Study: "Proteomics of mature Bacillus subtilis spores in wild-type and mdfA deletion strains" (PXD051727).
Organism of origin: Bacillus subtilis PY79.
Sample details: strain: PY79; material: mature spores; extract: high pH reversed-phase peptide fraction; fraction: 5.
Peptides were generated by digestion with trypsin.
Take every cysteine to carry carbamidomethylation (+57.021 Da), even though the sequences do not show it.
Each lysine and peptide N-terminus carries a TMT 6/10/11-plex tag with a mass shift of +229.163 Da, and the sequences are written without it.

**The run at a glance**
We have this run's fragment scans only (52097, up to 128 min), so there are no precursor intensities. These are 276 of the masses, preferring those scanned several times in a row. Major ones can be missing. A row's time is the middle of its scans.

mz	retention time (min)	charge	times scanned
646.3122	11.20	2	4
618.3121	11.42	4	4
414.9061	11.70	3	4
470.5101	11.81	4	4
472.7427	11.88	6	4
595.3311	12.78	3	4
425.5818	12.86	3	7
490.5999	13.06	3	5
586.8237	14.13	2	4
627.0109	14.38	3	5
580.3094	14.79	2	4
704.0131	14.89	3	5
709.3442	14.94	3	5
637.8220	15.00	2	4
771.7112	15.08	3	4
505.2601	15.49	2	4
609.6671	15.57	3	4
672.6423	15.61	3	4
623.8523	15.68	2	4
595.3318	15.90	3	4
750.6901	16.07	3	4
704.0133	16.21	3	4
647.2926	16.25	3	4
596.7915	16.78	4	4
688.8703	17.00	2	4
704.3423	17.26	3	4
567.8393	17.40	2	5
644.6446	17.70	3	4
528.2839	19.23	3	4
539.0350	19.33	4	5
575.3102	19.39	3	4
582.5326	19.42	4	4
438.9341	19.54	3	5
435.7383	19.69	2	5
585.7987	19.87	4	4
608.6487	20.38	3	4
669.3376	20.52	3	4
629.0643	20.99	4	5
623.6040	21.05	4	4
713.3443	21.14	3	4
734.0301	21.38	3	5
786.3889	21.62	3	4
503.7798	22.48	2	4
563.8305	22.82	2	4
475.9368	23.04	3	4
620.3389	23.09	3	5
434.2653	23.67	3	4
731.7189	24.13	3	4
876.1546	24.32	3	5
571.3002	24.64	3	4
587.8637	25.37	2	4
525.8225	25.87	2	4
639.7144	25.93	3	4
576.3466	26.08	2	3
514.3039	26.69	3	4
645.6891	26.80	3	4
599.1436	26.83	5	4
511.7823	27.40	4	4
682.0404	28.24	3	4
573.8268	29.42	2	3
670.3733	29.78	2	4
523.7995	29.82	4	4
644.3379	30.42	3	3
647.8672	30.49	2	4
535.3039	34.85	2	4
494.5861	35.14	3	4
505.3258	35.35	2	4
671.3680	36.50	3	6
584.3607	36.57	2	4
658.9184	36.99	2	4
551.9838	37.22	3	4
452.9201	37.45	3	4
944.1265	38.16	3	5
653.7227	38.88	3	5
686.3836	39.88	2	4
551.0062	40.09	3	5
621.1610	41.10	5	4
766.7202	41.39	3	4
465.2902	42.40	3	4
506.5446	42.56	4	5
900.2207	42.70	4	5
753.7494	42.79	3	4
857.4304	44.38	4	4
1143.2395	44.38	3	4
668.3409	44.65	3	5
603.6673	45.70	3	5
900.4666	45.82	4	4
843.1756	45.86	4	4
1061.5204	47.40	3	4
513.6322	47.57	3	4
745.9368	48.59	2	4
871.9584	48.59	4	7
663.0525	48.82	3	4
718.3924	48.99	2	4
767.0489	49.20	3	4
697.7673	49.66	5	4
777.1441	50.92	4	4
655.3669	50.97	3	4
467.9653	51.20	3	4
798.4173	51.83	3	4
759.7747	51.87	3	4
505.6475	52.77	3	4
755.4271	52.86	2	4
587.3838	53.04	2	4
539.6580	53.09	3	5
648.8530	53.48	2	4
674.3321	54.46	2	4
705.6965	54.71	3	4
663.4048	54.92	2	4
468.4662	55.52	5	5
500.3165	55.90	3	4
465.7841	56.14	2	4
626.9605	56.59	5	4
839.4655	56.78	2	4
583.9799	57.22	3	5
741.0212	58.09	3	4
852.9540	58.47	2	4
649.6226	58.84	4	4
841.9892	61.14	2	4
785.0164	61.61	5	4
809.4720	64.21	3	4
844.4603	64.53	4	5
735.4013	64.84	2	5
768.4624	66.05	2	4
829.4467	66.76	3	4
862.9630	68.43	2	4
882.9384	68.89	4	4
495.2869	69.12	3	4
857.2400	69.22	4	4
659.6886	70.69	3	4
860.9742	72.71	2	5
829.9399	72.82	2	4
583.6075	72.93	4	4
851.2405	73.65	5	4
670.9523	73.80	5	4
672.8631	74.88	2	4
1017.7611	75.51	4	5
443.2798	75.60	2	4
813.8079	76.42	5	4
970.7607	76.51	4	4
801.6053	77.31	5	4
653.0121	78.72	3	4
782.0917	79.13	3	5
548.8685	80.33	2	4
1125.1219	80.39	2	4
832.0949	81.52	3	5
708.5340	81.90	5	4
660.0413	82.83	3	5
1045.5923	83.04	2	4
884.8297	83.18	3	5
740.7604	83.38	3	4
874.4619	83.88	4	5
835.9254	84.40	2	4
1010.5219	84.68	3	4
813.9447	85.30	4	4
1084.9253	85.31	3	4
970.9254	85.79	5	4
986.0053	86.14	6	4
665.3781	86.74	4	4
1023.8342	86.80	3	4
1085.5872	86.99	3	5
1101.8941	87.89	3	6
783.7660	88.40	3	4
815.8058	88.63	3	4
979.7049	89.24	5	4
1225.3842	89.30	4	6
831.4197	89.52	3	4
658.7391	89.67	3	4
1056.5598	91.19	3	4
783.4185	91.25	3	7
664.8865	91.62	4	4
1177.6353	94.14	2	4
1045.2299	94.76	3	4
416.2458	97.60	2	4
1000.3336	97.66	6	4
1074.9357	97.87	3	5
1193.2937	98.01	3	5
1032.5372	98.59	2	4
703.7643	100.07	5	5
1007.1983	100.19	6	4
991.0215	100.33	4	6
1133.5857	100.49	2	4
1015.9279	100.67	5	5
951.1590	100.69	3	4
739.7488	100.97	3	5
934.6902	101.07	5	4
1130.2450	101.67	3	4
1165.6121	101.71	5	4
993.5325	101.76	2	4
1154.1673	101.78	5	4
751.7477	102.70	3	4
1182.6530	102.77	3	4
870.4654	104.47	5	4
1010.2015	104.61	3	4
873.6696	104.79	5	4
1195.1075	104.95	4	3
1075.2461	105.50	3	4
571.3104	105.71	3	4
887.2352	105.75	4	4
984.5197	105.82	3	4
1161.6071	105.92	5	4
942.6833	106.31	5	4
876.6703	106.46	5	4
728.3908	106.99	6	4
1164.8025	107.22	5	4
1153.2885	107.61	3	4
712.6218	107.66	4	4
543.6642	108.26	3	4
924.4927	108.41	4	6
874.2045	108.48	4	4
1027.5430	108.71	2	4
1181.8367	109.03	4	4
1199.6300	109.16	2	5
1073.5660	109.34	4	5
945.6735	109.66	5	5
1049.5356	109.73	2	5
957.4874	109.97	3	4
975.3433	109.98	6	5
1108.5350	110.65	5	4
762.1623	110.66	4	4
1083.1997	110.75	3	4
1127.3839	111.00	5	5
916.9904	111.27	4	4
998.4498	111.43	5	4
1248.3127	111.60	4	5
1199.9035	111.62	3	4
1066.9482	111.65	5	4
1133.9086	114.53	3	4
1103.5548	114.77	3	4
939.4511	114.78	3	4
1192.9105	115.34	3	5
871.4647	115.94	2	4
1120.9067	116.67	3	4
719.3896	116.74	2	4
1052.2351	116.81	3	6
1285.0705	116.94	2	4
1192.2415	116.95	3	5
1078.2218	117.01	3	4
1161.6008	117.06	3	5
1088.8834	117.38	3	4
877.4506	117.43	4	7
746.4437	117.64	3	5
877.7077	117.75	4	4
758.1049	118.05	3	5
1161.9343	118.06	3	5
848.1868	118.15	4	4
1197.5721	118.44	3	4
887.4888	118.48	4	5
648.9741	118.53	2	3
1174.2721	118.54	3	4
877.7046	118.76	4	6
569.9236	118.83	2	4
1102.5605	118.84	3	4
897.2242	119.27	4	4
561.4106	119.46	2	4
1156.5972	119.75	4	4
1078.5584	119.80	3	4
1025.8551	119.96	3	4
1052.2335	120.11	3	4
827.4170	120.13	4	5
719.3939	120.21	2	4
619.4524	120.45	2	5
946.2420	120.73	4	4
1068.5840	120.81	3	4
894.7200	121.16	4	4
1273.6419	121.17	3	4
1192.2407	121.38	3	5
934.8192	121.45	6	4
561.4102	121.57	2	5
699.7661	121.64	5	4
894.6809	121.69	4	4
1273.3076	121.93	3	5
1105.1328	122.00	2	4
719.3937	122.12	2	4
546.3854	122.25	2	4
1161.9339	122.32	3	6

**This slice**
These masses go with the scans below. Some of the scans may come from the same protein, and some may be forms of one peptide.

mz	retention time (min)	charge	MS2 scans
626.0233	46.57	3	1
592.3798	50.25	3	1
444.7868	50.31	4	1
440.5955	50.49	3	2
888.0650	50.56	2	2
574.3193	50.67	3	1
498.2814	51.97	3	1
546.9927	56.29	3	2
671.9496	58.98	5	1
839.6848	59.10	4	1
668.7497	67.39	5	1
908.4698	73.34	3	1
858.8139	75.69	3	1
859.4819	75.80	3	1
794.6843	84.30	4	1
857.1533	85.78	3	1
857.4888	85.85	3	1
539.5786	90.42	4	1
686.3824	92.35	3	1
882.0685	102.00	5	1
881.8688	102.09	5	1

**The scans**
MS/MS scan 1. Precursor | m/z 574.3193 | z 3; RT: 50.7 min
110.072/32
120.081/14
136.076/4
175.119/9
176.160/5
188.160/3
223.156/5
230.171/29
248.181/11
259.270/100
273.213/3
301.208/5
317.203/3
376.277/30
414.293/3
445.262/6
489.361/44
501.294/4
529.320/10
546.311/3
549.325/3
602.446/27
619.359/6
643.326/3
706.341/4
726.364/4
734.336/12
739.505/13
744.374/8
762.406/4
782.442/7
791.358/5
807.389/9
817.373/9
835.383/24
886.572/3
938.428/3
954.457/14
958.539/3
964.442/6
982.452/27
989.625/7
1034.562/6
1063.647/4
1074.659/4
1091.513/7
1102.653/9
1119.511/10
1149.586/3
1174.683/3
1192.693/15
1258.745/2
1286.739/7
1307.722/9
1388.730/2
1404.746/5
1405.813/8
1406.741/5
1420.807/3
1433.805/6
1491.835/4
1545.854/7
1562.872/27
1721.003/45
Matches:
- SQECTFHILK (very high)
From: Asparagine synthetase [glutamine-hydrolyzing] 2 (asnH, P42113)
Annotated peaks: 110.072 imm H, 120.081 imm F, 230.171 tag ion, 317.203 b1, 376.277 y1, 445.262 b2, 489.361 y2, 546.311 a3, 602.446 y3, 706.341 a4, 734.336 b4, 739.505 y4, 807.389 a5, 817.373 b5-H2O, 835.383 b5, 886.572 y5, 954.457 a6, 964.442 b6-H2O, 982.452 b6, 1091.513 a7, 1119.511 b7, 1404.746 y9

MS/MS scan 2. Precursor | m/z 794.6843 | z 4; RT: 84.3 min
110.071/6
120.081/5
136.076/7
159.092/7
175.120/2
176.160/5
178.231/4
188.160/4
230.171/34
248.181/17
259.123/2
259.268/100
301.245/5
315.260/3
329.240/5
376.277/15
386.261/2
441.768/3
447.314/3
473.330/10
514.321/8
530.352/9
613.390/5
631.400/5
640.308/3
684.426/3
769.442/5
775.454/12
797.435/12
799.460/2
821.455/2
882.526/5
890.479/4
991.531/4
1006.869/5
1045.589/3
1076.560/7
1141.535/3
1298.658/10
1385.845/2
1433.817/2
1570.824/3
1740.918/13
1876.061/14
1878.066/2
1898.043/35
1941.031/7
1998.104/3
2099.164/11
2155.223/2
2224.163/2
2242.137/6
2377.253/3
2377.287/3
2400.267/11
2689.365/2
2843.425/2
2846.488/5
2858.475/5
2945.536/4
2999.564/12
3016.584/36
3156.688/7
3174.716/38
Matches: no confident match

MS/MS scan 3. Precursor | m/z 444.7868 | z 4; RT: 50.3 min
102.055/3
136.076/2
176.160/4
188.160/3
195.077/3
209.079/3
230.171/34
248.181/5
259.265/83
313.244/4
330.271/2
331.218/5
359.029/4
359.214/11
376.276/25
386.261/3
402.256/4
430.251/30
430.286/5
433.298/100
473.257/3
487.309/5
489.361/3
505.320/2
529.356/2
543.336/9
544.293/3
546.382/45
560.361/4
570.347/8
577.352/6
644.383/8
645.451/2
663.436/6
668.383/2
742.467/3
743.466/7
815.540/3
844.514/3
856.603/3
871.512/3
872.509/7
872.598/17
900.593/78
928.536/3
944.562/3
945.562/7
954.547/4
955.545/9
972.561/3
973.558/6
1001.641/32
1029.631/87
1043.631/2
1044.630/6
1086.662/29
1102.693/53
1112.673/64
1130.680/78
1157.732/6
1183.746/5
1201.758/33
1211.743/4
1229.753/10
Matches:
- EAIKETVIGK isolated at M+1 (very high)
From: Probable fructose-bisphosphate aldolase (fbaA, P13243)
Annotated peaks: 102.055 imm E, 230.171 tag ion, 331.218 a1, 359.214 b1, 376.276 y1, 402.256 a2, 430.251 b2, 433.298 y2, 487.309 internal-KE, 529.356 y3-NH3, 543.336 b3, 546.382 y3, 645.451 y4, 872.598 a4, 900.593 b4, 1001.641 a5, 1029.631 b5, 1102.693 a6, 1112.673 b6-H2O, 1130.680 b6, 1201.758 a7, 1211.743 b7-H2O, 1229.753 b7

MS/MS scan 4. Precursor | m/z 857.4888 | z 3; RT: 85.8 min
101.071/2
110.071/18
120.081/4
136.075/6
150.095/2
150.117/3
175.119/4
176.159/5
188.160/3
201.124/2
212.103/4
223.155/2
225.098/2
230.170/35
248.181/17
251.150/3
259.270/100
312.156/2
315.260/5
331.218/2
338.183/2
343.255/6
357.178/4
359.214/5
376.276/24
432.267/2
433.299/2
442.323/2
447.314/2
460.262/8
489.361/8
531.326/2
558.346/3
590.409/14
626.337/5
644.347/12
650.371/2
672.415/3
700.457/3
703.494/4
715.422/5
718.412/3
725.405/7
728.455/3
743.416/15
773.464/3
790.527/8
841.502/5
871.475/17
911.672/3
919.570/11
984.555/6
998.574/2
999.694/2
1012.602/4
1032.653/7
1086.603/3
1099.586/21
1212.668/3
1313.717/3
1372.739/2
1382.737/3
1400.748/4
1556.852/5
Matches:
- ETPSVQLDITSHLESITIK isolated at M+1 (very high)
From: Asparagine synthetase [glutamine-hydrolyzing] 2 (asnH, P42113)
Annotated peaks: 101.071 imm Q, 110.071 imm H, 201.124 internal-SI, 223.155 internal-HL-CO, 225.098 internal-SH, 230.170 tag ion, 251.150 internal-HL, 331.218 a1, 338.183 internal-SHL, 357.178 internal-QLD, 359.214 b1, 376.276 y1, 432.267 a2, 460.262 b2, 489.361 y2, 590.409 y3, 626.337 b4-H2O, 644.347 b4, 703.494 y4, 715.422 a5, 725.405 b5-H2O, 743.416 b5, 790.527 y5, 871.475 b6, 919.570 y6, 984.555 b7, 1032.653 y7, 1099.586 b8, 1212.668 b9, 1313.717 b10, 1382.737 b11-H2O, 1400.748 b11

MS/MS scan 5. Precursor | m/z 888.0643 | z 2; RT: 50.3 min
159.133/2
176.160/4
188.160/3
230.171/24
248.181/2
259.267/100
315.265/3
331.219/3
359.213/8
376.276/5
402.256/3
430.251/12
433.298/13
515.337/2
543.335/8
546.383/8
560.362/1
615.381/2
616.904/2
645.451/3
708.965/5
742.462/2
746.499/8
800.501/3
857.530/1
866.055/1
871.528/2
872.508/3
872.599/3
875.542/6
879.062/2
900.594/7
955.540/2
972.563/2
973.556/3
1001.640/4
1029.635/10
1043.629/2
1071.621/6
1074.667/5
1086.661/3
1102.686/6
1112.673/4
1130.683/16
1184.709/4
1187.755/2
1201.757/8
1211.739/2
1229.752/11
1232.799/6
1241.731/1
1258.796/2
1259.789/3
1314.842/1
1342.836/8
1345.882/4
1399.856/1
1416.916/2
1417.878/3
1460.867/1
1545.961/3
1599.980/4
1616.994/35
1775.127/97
Matches:
- EAIKETVIGK (very high)
From: Probable fructose-bisphosphate aldolase (fbaA, P13243)
Annotated peaks: 230.171 tag ion, 331.219 a1, 359.213 b1, 376.276 y1, 402.256 a2, 430.251 b2, 433.298 y2, 515.337 a3, 543.335 b3, 546.383 y3, 615.381 b7^2, 616.904 y7^2, 645.451 y4, 708.965 y9^2, 746.499 y5, 857.530 y6-H2O, 872.599 a4, 875.542 y6, 879.062 p-H2O^2, 900.594 b4, 1001.640 a5, 1029.635 b5, 1102.686 a6, 1112.673 b6-H2O, 1130.683 b6, 1201.757 a7, 1211.739 b7-H2O, 1229.752 b7, 1232.799 y7, 1314.842 a8, 1342.836 b8, 1345.882 y8, 1399.856 b9, 1416.916 y9, 1775.127 p

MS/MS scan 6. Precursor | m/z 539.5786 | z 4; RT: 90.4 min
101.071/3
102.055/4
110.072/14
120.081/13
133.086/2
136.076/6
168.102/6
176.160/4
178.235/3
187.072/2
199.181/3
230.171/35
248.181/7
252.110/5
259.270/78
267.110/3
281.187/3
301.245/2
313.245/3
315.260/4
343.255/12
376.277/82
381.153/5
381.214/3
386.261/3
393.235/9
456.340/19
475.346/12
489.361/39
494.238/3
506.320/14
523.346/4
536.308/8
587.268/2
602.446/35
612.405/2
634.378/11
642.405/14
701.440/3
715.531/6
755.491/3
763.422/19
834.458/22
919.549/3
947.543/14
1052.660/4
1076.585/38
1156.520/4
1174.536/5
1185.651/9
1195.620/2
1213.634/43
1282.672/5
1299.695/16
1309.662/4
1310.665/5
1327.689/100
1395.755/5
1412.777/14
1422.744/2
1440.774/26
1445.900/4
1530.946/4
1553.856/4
Matches:
- YIQEAIEHNIILIK (very high)
From: Asparagine synthetase [glutamine-hydrolyzing] 2 (asnH, P42113)
Annotated peaks: 101.071 imm Q, 102.055 imm E, 110.072 imm H, 136.076 imm Y, 230.171 tag ion, 252.110 internal-HN, 267.110 internal-EH, 376.277 y1, 381.153 internal-EHN, 393.235 b1, 489.361 y2, 494.238 internal-IEHN, 506.320 b2, 602.446 y3, 634.378 b3, 715.531 y4, 763.422 b4, 834.458 b5, 919.549 a6, 947.543 b6, 1076.585 b7, 1299.695 a9, 1310.665 b9-NH3, 1327.689 b9, 1412.777 a10, 1440.774 b10, 1553.856 b11

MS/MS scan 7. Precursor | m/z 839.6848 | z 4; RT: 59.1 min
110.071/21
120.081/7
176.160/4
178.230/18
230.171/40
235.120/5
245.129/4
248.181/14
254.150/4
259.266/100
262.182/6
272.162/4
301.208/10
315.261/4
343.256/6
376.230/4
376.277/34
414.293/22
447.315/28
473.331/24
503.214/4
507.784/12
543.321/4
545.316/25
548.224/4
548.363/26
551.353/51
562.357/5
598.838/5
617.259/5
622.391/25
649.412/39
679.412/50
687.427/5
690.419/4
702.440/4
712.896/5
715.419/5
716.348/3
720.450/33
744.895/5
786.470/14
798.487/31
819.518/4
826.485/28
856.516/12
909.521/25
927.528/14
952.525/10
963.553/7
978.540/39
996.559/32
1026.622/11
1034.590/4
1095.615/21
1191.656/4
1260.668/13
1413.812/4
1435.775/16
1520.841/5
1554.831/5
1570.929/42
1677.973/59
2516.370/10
Matches:
- AIHAGFTSVM[Oxidation]IDASHHPFEENVATTAK (very high)
From: Probable fructose-bisphosphate aldolase (fbaA, P13243)
Annotated peaks: 110.071 imm H, 120.081 imm F, 230.171 tag ion, 235.120 internal-HP, 245.129 internal-PF, 254.150 internal-VAT-H2O, 272.162 internal-VAT, 301.208 b1, 376.277 y1, 414.293 b2, 447.315 y2, 503.214 internal-PFEE, 507.784 b8^2, 548.363 y3, 551.353 b3, 617.259 internal-PFEEN, 622.391 b4, 649.412 y4, 679.412 b5, 702.440 y5-H2O, 720.450 y5, 744.895 b12^2, 798.487 a6, 819.518 y6, 826.485 b6, 909.521 b7-H2O, 927.528 b7, 996.559 b8-H2O, 1095.615 b9-H2O, 1191.656 y9, 1260.668 b10, 1435.775 y11, 1554.831 y12-H2O

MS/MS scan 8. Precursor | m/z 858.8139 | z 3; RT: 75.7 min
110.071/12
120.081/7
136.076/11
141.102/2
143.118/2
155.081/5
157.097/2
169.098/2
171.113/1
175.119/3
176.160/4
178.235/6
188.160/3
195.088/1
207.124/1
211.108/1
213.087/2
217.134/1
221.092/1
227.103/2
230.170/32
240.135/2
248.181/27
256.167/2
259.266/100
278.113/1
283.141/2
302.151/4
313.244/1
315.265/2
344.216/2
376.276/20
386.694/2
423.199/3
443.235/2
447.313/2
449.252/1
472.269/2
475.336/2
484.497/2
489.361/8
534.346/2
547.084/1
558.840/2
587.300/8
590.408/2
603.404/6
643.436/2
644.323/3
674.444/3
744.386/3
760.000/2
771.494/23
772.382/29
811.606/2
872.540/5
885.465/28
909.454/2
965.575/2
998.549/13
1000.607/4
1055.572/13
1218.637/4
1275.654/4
Matches:
- NQDGQLIGYGLSVQTPANLK (very high)
From: Uncharacterized N-acetyltransferase YitH (yitH, O06743)
Annotated peaks: 136.076 imm Y, 141.102 internal-PA-CO, 143.118 internal-IG-CO, 169.098 internal-PA, 171.113 internal-IG, 221.092 internal-GY, 230.170 tag ion, 278.113 internal-GYG, 283.141 internal-PAN, 344.216 b1, 376.276 y1, 472.269 b2, 489.361 y2, 587.300 b3, 603.404 y3, 644.323 b4, 674.444 y4, 744.386 a5, 771.494 y5, 772.382 b5, 872.540 y6, 885.465 b6, 998.549 b7, 1000.607 y7, 1055.572 b8, 1218.637 b9, 1275.654 b10

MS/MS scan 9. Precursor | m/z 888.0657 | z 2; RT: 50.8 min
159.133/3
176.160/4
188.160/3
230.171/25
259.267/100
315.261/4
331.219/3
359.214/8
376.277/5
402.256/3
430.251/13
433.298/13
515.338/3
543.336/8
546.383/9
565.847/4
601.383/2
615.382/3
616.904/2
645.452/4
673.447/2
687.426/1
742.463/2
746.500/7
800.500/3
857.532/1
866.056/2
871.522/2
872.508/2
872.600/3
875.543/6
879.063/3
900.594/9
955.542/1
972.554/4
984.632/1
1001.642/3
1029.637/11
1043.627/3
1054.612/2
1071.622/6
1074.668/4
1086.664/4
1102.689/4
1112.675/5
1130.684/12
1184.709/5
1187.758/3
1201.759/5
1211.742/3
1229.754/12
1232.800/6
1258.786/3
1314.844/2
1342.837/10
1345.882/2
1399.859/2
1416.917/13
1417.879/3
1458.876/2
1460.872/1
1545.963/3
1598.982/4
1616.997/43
Same precursor as scan 5. Recurring here: scan 5's y3, y4, y5, y6, y7, y7^2, y8 and y9.
Matches:
- EAIKETVIGK (very high)
From: Probable fructose-bisphosphate aldolase (fbaA, P13243)
Annotated peaks: 230.171 tag ion, 331.219 a1, 359.214 b1, 376.277 y1, 402.256 a2, 430.251 b2, 433.298 y2, 515.338 a3, 543.336 b3, 546.383 y3, 565.847 b6^2, 615.382 b7^2, 616.904 y7^2, 645.452 y4, 673.447 y8^2, 687.426 internal-KETV, 746.500 y5, 857.532 y6-H2O, 872.600 a4, 875.543 y6, 879.063 p-H2O^2, 900.594 b4, 1001.642 a5, 1029.637 b5, 1102.689 a6, 1112.675 b6-H2O, 1130.684 b6, 1201.759 a7, 1211.742 b7-H2O, 1229.754 b7, 1232.800 y7, 1314.844 a8, 1342.837 b8, 1345.882 y8, 1399.859 b9, 1416.917 y9

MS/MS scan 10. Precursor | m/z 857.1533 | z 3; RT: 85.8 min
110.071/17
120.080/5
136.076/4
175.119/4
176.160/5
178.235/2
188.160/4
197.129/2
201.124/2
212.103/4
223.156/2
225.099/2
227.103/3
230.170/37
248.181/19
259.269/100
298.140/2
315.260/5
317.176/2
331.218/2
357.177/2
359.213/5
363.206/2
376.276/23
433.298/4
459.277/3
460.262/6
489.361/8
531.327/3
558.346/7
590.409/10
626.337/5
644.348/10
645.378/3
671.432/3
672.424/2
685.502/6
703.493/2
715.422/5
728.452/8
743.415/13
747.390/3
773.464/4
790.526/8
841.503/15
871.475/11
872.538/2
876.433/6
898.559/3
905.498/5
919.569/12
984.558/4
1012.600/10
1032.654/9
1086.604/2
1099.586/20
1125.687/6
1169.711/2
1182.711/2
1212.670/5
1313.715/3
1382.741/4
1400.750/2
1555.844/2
Matches:
- ETPSVQLDITSHLESITIK (very high)
From: Asparagine synthetase [glutamine-hydrolyzing] 2 (asnH, P42113)
Annotated peaks: 110.071 imm H, 230.170 tag ion, 331.218 a1, 357.177 internal-QLD, 359.213 b1, 376.276 y1, 460.262 b2, 489.361 y2, 590.409 y3, 626.337 b4-H2O, 644.348 b4, 703.493 y4, 715.422 a5, 743.415 b5, 790.526 y5, 871.475 b6, 919.569 y6, 984.558 b7, 1032.654 y7, 1099.586 b8, 1169.711 y8, 1212.670 b9, 1313.715 b10, 1382.741 b11-H2O, 1400.750 b11

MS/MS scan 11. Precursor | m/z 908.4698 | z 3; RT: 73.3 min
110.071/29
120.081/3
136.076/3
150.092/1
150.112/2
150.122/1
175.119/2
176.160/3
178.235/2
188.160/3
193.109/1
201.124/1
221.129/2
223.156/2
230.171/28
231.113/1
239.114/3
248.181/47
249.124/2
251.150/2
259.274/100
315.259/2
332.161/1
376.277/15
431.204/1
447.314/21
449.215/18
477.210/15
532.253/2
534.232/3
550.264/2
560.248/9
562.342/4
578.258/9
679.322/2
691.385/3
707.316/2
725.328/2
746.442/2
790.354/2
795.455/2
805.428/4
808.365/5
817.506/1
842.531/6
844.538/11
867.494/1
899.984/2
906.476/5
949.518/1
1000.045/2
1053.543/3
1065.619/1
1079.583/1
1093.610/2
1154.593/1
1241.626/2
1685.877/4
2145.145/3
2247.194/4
Matches:
- Q[Ammonia-loss]DLHTFTVLSQSTFTNEDAK (very low)
- QDLHTFTVLSQ[Ammonia-loss]STFTNEDAK (very low)
From: Asparagine synthetase [glutamine-hydrolyzing] 2 (asnH, P42113), if the peptide is right
Annotated peaks for the first candidate: 110.071 imm H, 120.081 imm F, 230.171 tag ion, 376.277 y1, 447.314 y2, 562.342 y3, 691.385 y4, 805.428 y5, 906.476 y6, 1053.543 y7, 1241.626 y9

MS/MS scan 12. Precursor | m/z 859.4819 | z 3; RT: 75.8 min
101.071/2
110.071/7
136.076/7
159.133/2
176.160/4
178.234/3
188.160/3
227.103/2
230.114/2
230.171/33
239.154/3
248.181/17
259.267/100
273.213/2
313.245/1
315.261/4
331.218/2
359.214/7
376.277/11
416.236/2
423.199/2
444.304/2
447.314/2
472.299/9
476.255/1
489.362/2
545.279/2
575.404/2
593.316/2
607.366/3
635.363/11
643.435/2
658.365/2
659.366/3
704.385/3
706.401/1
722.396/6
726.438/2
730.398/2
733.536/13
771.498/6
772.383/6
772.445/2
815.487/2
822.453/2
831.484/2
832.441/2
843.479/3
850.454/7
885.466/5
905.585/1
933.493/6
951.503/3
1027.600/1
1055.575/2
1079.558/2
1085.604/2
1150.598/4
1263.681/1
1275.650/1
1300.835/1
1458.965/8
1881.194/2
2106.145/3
Matches:
- NQDGQLIGYGLSVQTPANLK isolated at M+2 (high)
From: Uncharacterized N-acetyltransferase YitH (yitH, O06743)
Annotated peaks: 101.071 imm Q, 136.076 imm Y, 230.171 tag ion, 376.277 y1, 489.362 y2, 771.498 y5, 772.383 b5, 885.466 b6, 1055.575 b8, 1275.650 b10

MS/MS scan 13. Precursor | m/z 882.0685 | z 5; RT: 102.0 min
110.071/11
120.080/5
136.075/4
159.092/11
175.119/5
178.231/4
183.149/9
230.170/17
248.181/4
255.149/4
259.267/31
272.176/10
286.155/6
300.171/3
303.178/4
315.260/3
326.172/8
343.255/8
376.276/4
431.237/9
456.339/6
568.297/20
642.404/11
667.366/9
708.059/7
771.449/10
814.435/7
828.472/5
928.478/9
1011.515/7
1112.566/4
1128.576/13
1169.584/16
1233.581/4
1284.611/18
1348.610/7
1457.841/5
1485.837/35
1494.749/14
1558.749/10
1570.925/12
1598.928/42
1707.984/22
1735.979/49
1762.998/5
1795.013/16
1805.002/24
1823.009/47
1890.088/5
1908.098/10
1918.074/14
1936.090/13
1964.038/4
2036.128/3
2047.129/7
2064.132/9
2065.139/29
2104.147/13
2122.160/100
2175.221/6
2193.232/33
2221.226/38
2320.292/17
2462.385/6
Matches:
- ILGEEGQGDKIHSLEGVVWIIDPIDGTM[Oxidation]NFVHQQR isolated at M+1 (very high)
From: Inositol-1-monophosphatase (suhB, Q45499)
Annotated peaks: 110.071 imm H, 120.080 imm F, 159.092 imm W, 175.119 y1, 230.170 tag ion, 272.176 internal-WI-CO, 286.155 y2-NH3, 300.171 internal-WI, 303.178 y2, 315.260 a1, 326.172 internal-IDP, 343.255 b1, 431.237 y3, 456.339 b2, 568.297 y4, 642.404 b4, 667.366 y5, 708.059 b16^3, 771.449 b5, 814.435 y6, 828.472 b6, 928.478 y7, 1011.515 y8-CH4SO, 1112.566 y9-CH4SO, 1128.576 b9, 1169.584 y10-CH4SO, 1233.581 y10, 1284.611 y11-CH4SO, 1348.610 y11, 1457.841 a10, 1485.837 b10, 1494.749 y13-CH4SO, 1558.749 y13, 1570.925 a11, 1598.928 b11, 1707.984 a12, 1735.979 b12, 1795.013 a13, 1805.002 b13-H2O, 1823.009 b13, 1908.098 a14, 1918.074 b14-H2O, 1936.090 b14, 2047.129 b15-H2O, 2065.139 b15, 2104.147 b16-H2O, 2122.160 b16, 2193.232 a17, 2221.226 b17, 2320.292 b18

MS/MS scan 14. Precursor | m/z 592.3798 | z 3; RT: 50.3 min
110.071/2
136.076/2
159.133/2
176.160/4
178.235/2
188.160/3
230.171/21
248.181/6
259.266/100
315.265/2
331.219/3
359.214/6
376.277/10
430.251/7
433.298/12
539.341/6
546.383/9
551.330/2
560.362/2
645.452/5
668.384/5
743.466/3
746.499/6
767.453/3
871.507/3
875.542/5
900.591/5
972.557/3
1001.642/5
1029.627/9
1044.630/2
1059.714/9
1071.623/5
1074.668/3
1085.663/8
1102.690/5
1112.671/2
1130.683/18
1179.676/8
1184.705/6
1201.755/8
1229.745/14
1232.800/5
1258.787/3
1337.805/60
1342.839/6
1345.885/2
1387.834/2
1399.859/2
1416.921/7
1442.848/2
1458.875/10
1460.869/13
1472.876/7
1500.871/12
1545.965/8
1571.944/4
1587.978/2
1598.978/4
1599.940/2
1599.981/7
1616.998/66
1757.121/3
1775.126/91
The same neutral mass as scan 9, in a different charge state. The peaks in common include that scan's y2, y3, y4, y5, y6, y7, y8 and y9.
Matches:
- EAIKETVIGK (very high)
From: Probable fructose-bisphosphate aldolase (fbaA, P13243)
Annotated peaks: 230.171 tag ion, 331.219 a1, 359.214 b1, 376.277 y1, 430.251 b2, 433.298 y2, 546.383 y3, 645.452 y4, 746.499 y5, 875.542 y6, 900.591 b4, 1102.690 a6, 1112.671 b6-H2O, 1130.683 b6, 1201.755 a7, 1229.745 b7, 1232.800 y7, 1342.839 b8, 1345.885 y8, 1399.859 b9, 1416.921 y9, 1775.126 p

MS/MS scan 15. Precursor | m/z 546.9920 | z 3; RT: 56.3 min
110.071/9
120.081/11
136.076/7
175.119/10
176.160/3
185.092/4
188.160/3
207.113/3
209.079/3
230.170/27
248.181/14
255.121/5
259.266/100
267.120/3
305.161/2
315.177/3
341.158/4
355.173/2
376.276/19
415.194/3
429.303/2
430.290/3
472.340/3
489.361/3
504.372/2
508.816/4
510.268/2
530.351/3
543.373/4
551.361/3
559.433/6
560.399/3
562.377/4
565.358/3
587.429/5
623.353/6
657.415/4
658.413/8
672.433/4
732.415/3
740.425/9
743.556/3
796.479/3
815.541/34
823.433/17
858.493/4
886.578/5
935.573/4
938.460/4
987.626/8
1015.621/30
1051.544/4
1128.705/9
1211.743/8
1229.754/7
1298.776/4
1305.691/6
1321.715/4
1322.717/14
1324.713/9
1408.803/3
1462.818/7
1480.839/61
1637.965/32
Matches:
- KLDAELTSFR isolated at M+1 (very high)
From: Uncharacterized N-acetyltransferase YitH (yitH, O06743)
Annotated peaks: 120.081 imm F, 175.119 y1, 230.170 tag ion, 305.161 y2-NH3, 510.268 y4, 559.433 a1, 587.429 b1, 623.353 y5, 815.541 b3, 823.433 y7, 886.578 b4, 938.460 y8, 987.626 a5, 1015.621 b5, 1051.544 y9, 1128.705 b6, 1211.743 b7-H2O, 1229.754 b7, 1298.776 b8-H2O, 1637.965 p

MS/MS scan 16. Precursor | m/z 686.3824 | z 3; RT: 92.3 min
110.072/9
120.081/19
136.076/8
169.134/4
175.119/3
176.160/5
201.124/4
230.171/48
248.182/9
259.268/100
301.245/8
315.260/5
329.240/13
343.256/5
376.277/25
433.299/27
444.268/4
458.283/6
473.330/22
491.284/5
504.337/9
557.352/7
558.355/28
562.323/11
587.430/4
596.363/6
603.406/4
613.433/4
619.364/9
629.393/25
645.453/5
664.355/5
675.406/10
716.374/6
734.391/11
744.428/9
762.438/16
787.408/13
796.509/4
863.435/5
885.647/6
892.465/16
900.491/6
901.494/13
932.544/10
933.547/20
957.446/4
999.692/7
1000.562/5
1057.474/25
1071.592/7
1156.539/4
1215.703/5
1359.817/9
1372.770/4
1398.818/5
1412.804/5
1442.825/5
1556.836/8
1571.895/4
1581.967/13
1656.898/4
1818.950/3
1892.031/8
Matches:
- NFAISIGIFEN[Deamidated]GEGK isolated at M+2 (high)
From: Inositol-1-monophosphatase (suhB, Q45499)
Annotated peaks: 120.081 imm F, 230.171 tag ion, 376.277 y1, 433.299 y2, 491.284 b2, 562.323 b3, 619.364 y4, 675.406 b4, 716.374 y5-H2O, 734.391 y5, 744.428 b5-H2O, 762.438 b5, 863.435 y6, 932.544 b7, 933.547 b7 M+1

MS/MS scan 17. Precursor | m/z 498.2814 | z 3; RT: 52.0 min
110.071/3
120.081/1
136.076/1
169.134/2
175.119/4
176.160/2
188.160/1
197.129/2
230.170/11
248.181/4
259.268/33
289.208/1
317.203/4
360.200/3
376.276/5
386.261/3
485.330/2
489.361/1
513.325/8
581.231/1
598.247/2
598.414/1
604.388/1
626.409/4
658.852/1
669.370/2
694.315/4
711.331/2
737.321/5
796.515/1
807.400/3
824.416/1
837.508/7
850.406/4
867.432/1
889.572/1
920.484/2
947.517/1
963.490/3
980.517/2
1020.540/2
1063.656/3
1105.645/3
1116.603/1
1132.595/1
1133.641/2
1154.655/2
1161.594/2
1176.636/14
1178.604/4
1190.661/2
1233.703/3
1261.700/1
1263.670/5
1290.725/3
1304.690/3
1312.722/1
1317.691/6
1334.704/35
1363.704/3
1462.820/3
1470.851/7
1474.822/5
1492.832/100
Matches:
- SPVILGVSEGAGR with a sodium ion in place of a proton (+21.982 Da); the site is not settled (high)
From: Probable fructose-bisphosphate aldolase (fbaA, P13243)
Annotated peaks: 175.119 y1, 230.170 tag ion, 289.208 a1, 317.203 b1, 360.200 y4, 386.261 a2, 485.330 a3, 513.325 b3, 581.231 y6-NH3, 598.414 a4, 626.409 b4, 737.321 y8-NH3, 796.515 b6, 850.406 y9-NH3, 867.432 y9, 963.490 y10-NH3, 980.517 y10, 1105.645 a9, 1133.641 b9, 1176.636 y12, 1190.661 b10, 1233.703 a11, 1261.700 b11, 1492.832 p

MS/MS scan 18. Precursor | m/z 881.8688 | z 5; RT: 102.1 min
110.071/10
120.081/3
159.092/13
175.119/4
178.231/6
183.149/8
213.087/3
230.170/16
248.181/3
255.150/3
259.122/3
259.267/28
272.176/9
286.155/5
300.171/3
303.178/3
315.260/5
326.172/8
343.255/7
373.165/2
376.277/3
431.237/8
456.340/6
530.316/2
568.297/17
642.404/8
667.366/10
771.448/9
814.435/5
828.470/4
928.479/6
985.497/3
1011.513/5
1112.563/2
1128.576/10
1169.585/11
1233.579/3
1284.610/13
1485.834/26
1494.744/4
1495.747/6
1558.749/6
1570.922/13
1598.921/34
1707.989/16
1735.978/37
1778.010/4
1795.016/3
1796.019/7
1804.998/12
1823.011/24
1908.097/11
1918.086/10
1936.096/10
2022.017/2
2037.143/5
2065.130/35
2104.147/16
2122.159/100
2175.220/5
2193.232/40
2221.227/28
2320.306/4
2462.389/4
Matches:
- ILGEEGQGDKIHSLEGVVWIIDPIDGTM[Oxidation]NFVHQQR (very high)
From: Inositol-1-monophosphatase (suhB, Q45499)
Annotated peaks: 110.071 imm H, 120.081 imm F, 159.092 imm W, 175.119 y1, 213.087 internal-DP, 230.170 tag ion, 272.176 internal-WI-CO, 286.155 y2-NH3, 300.171 internal-WI, 303.178 y2, 315.260 a1, 326.172 internal-IDP, 343.255 b1, 431.237 y3, 456.340 b2, 530.316 internal-GDK, 568.297 y4, 642.404 b4, 667.366 y5, 771.448 b5, 814.435 y6, 828.470 b6, 928.479 y7, 1011.513 y8-CH4SO, 1112.563 y9-CH4SO, 1128.576 b9, 1169.585 y10-CH4SO, 1233.579 y10, 1284.610 y11-CH4SO, 1485.834 b10, 1494.744 y13-CH4SO, 1495.747 y13-CH4SO M+1, 1558.749 y13, 1570.922 a11, 1598.921 b11, 1707.989 a12, 1735.978 b12, 1795.016 a13, 1804.998 b13-H2O, 1823.011 b13, 1908.097 a14, 1918.086 b14-H2O, 1936.096 b14, 2022.017 y17-CH4SO, 2037.143 a15, 2065.130 b15, 2104.147 b16-H2O, 2122.159 b16, 2193.232 a17, 2221.227 b17, 2320.306 b18

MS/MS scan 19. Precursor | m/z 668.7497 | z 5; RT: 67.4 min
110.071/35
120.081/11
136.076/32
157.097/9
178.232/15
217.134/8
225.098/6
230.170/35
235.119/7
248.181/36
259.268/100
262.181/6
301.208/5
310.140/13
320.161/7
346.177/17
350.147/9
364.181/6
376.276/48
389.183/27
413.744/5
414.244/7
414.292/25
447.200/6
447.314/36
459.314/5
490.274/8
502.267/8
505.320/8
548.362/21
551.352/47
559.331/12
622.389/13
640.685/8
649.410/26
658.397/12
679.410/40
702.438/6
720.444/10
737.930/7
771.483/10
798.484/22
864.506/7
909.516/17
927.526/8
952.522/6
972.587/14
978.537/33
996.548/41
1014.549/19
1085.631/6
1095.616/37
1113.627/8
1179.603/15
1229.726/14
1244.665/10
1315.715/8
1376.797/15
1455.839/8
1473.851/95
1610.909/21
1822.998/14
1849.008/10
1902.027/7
Compared with scan 7, this peptide measures about 16.00 Da lighter. Recurring here: that scan's b4, b5, b7, y1, y2, y3, y4 and y5. Shifted by that mass: scan 7's b10 to 1244.665.
Matches:
- AIHAGFTSVMIDASHHPFEENVATTAK (very high)
From: Probable fructose-bisphosphate aldolase (fbaA, P13243)
Annotated peaks: 110.071 imm H, 120.081 imm F, 230.170 tag ion, 301.208 b1, 376.276 y1, 413.744 b6^2, 414.292 b2, 447.314 y2, 548.362 y3, 551.352 b3, 622.389 b4, 649.410 y4, 679.410 b5, 702.438 y5-H2O, 720.444 y5, 909.516 b7-H2O, 927.526 b7, 996.548 b8-H2O, 1085.631 a9, 1095.616 b9-H2O, 1113.627 b9, 1244.665 b10

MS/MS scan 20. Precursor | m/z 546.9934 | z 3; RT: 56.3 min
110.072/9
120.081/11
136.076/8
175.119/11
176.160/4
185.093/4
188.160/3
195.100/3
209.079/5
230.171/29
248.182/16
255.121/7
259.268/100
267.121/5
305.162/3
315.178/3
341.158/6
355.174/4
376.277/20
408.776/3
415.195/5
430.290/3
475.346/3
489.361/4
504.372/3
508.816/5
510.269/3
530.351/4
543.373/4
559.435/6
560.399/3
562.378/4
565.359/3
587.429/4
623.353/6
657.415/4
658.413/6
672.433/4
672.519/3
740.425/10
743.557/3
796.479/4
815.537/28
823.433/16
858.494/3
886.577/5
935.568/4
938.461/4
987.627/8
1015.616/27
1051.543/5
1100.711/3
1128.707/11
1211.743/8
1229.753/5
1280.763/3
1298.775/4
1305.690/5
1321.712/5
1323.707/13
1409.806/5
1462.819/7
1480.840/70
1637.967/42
Matches:
- KLDAELTSFR isolated at M+1 (very high)
From: Uncharacterized N-acetyltransferase YitH (yitH, O06743)
Annotated peaks: 120.081 imm F, 175.119 y1, 230.171 tag ion, 305.162 y2-NH3, 510.269 y4, 559.435 a1, 587.429 b1, 623.353 y5, 672.519 a2, 815.537 b3, 823.433 y7, 886.577 b4, 938.461 y8, 987.627 a5, 1015.616 b5, 1051.543 y9, 1100.711 a6, 1128.707 b6, 1211.743 b7-H2O, 1229.753 b7, 1298.775 b8-H2O, 1637.967 p

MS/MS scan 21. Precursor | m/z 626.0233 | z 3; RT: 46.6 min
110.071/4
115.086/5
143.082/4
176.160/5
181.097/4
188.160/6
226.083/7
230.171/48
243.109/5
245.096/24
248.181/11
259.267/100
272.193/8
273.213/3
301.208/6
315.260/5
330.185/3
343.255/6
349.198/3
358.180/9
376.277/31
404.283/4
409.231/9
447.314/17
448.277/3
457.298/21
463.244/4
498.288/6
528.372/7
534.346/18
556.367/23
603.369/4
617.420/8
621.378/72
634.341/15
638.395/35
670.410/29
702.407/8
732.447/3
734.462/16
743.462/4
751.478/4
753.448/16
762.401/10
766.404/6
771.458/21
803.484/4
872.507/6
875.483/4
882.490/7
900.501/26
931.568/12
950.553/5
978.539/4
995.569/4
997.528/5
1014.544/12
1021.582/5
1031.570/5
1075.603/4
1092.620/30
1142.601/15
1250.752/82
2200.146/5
Matches:
- INVNTENQISSAK (very high)
From: Probable fructose-bisphosphate aldolase (fbaA, P13243)
Annotated peaks: 230.171 tag ion, 315.260 a1, 343.255 b1, 376.277 y1, 447.314 y2, 457.298 b2, 528.372 a3, 534.346 y3, 556.367 b3, 603.369 y4-H2O, 621.378 y4, 670.410 b4, 734.462 y5, 743.462 a5, 753.448 b5-H2O, 771.458 b5, 872.507 a6, 882.490 b6-H2O, 900.501 b6, 1014.544 b7, 1142.601 b8

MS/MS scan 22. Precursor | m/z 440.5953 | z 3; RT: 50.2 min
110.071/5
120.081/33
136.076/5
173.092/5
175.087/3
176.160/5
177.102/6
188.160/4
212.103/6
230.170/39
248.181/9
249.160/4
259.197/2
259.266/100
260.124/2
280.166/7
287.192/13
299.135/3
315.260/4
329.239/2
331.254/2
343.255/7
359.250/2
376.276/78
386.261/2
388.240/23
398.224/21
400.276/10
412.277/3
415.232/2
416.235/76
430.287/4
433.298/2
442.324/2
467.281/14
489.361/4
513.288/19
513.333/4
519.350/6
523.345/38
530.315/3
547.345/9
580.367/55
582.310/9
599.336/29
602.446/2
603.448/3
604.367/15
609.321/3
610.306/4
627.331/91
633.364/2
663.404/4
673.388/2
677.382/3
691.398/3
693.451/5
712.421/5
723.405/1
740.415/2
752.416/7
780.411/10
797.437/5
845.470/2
Matches:
- GEPNLGFK (very high)
From: Probable fructose-bisphosphate aldolase (fbaA, P13243) (or a close relative)
Annotated peaks: 120.081 imm F, 212.103 internal-PN, 230.170 tag ion, 259.197 a1, 287.192 b1, 359.250 y1-NH3, 376.276 y1, 388.240 a2, 398.224 b2-H2O, 416.235 b2, 513.288 b3, 523.345 y2, 580.367 y3, 599.336 a4, 609.321 b4-H2O, 610.306 b4-NH3, 627.331 b4, 693.451 y4, 712.421 a5, 740.415 b5, 780.411 b6-NH3, 797.437 b6

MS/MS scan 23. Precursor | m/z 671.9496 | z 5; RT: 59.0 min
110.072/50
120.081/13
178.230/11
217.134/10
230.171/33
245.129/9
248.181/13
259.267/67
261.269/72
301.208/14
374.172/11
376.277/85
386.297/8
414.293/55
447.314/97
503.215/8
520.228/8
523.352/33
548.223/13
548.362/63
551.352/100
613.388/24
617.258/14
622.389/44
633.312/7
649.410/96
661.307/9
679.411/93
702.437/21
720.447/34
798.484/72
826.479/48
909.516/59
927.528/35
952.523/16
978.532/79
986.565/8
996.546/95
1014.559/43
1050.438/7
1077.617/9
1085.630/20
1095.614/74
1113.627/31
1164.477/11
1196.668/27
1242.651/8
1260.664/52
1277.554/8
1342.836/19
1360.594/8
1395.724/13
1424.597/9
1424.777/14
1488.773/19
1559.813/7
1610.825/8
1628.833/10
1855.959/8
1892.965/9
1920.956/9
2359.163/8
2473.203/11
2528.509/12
Same neutral mass as scan 7, in a different charge state and at about the same time. The peaks in common include scan 7's b6, b7, b10, y1, y2, y3, y4 and y5.
Matches:
- AIHAGFTSVM[Oxidation]IDASHHPFEENVATTAK (very high)
From: Probable fructose-bisphosphate aldolase (fbaA, P13243)
Annotated peaks: 110.072 imm H, 120.081 imm F, 217.134 internal-PF-CO, 230.171 tag ion, 245.129 internal-PF, 301.208 b1, 374.172 internal-PFE, 376.277 y1, 386.297 a2, 414.293 b2, 447.314 y2, 503.215 internal-PFEE, 523.352 a3, 548.362 y3, 551.352 b3, 617.258 internal-PFEEN, 622.389 b4, 649.410 y4, 679.411 b5, 702.437 y5-H2O, 720.447 y5, 798.484 a6, 826.479 b6, 909.516 b7-H2O, 927.528 b7, 986.565 a8, 996.546 b8-H2O, 1014.559 b8, 1085.630 a9, 1095.614 b9-H2O, 1113.627 b9, 1196.668 b10-CH4SO, 1242.651 b10-H2O, 1260.664 b10, 1424.777 b12-CH4SO, 1488.773 b12, 1559.813 b13, 1628.833 b14-H2O, 1892.965 a16, 1920.956 b16, 2359.163 b20-CH4SO, 2473.203 b21-CH4SO

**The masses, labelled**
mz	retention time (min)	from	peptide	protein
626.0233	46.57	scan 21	INVNTENQISSAK	fbaA
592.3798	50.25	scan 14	EAIKETVIGK	fbaA
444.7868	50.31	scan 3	EAIKETVIGK isolated at M+1	fbaA
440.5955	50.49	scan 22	GEPNLGFK	fbaA (or a close relative)
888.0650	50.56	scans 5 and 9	EAIKETVIGK	fbaA
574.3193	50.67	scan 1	SQECTFHILK	asnH
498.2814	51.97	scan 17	SPVILGVSEGAGR with a sodium ion in place of a proton (+21.982 Da); the site is not settled	fbaA
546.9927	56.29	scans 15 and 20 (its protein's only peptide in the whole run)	KLDAELTSFR isolated at M+1	yitH (rests on one peptide)
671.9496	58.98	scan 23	AIHAGFTSVM[Oxidation]IDASHHPFEENVATTAK	fbaA
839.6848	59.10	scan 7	AIHAGFTSVM[Oxidation]IDASHHPFEENVATTAK	fbaA
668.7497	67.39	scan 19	AIHAGFTSVMIDASHHPFEENVATTAK	fbaA
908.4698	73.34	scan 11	Q[Ammonia-loss]DLHTFTVLSQSTFTNEDAK (only a guess)	asnH, if the peptide is right
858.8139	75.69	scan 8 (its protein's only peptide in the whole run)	NQDGQLIGYGLSVQTPANLK	yitH (rests on one peptide)
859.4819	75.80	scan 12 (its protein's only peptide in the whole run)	NQDGQLIGYGLSVQTPANLK isolated at M+2	yitH (rests on one peptide)
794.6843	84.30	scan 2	unknown	-
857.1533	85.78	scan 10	ETPSVQLDITSHLESITIK	asnH
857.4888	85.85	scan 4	ETPSVQLDITSHLESITIK isolated at M+1	asnH
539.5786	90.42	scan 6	YIQEAIEHNIILIK	asnH
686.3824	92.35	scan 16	NFAISIGIFEN[Deamidated]GEGK isolated at M+2	suhB
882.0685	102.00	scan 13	ILGEEGQGDKIHSLEGVVWIIDPIDGTM[Oxidation]NFVHQQR isolated at M+1	suhB
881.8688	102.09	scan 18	ILGEEGQGDKIHSLEGVVWIIDPIDGTM[Oxidation]NFVHQQR	suhB

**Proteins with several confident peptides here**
- Scans 1, 4, 6 and 10: 3 peptides of Asparagine synthetase [glutamine-hydrolyzing] 2 (asnH, P42113). These scans cover residues 15-24, 611-629 and 724-737 of its 747 residues. Scan 11 may belong here too.
- Scans 3, 5, 7, 9, 14, 17, 19, 21, 22 and 23: 5 peptides of Probable fructose-bisphosphate aldolase (fbaA, P13243). These scans cover residues 43-55, 96-122, 186-193, 230-242 and 266-275 of its 285 residues. 1 of the peptides could also come from a close relative.
- Scans 8, 12, 15 and 20: 2 peptides of Uncharacterized N-acetyltransferase YitH (yitH, O06743). These scans cover residues 138-147 and 185-204 of its 282 residues.
- Scans 13, 16 and 18: 2 peptides of Inositol-1-monophosphatase (suhB, Q45499). These scans cover residues 66-115 of its 265 residues.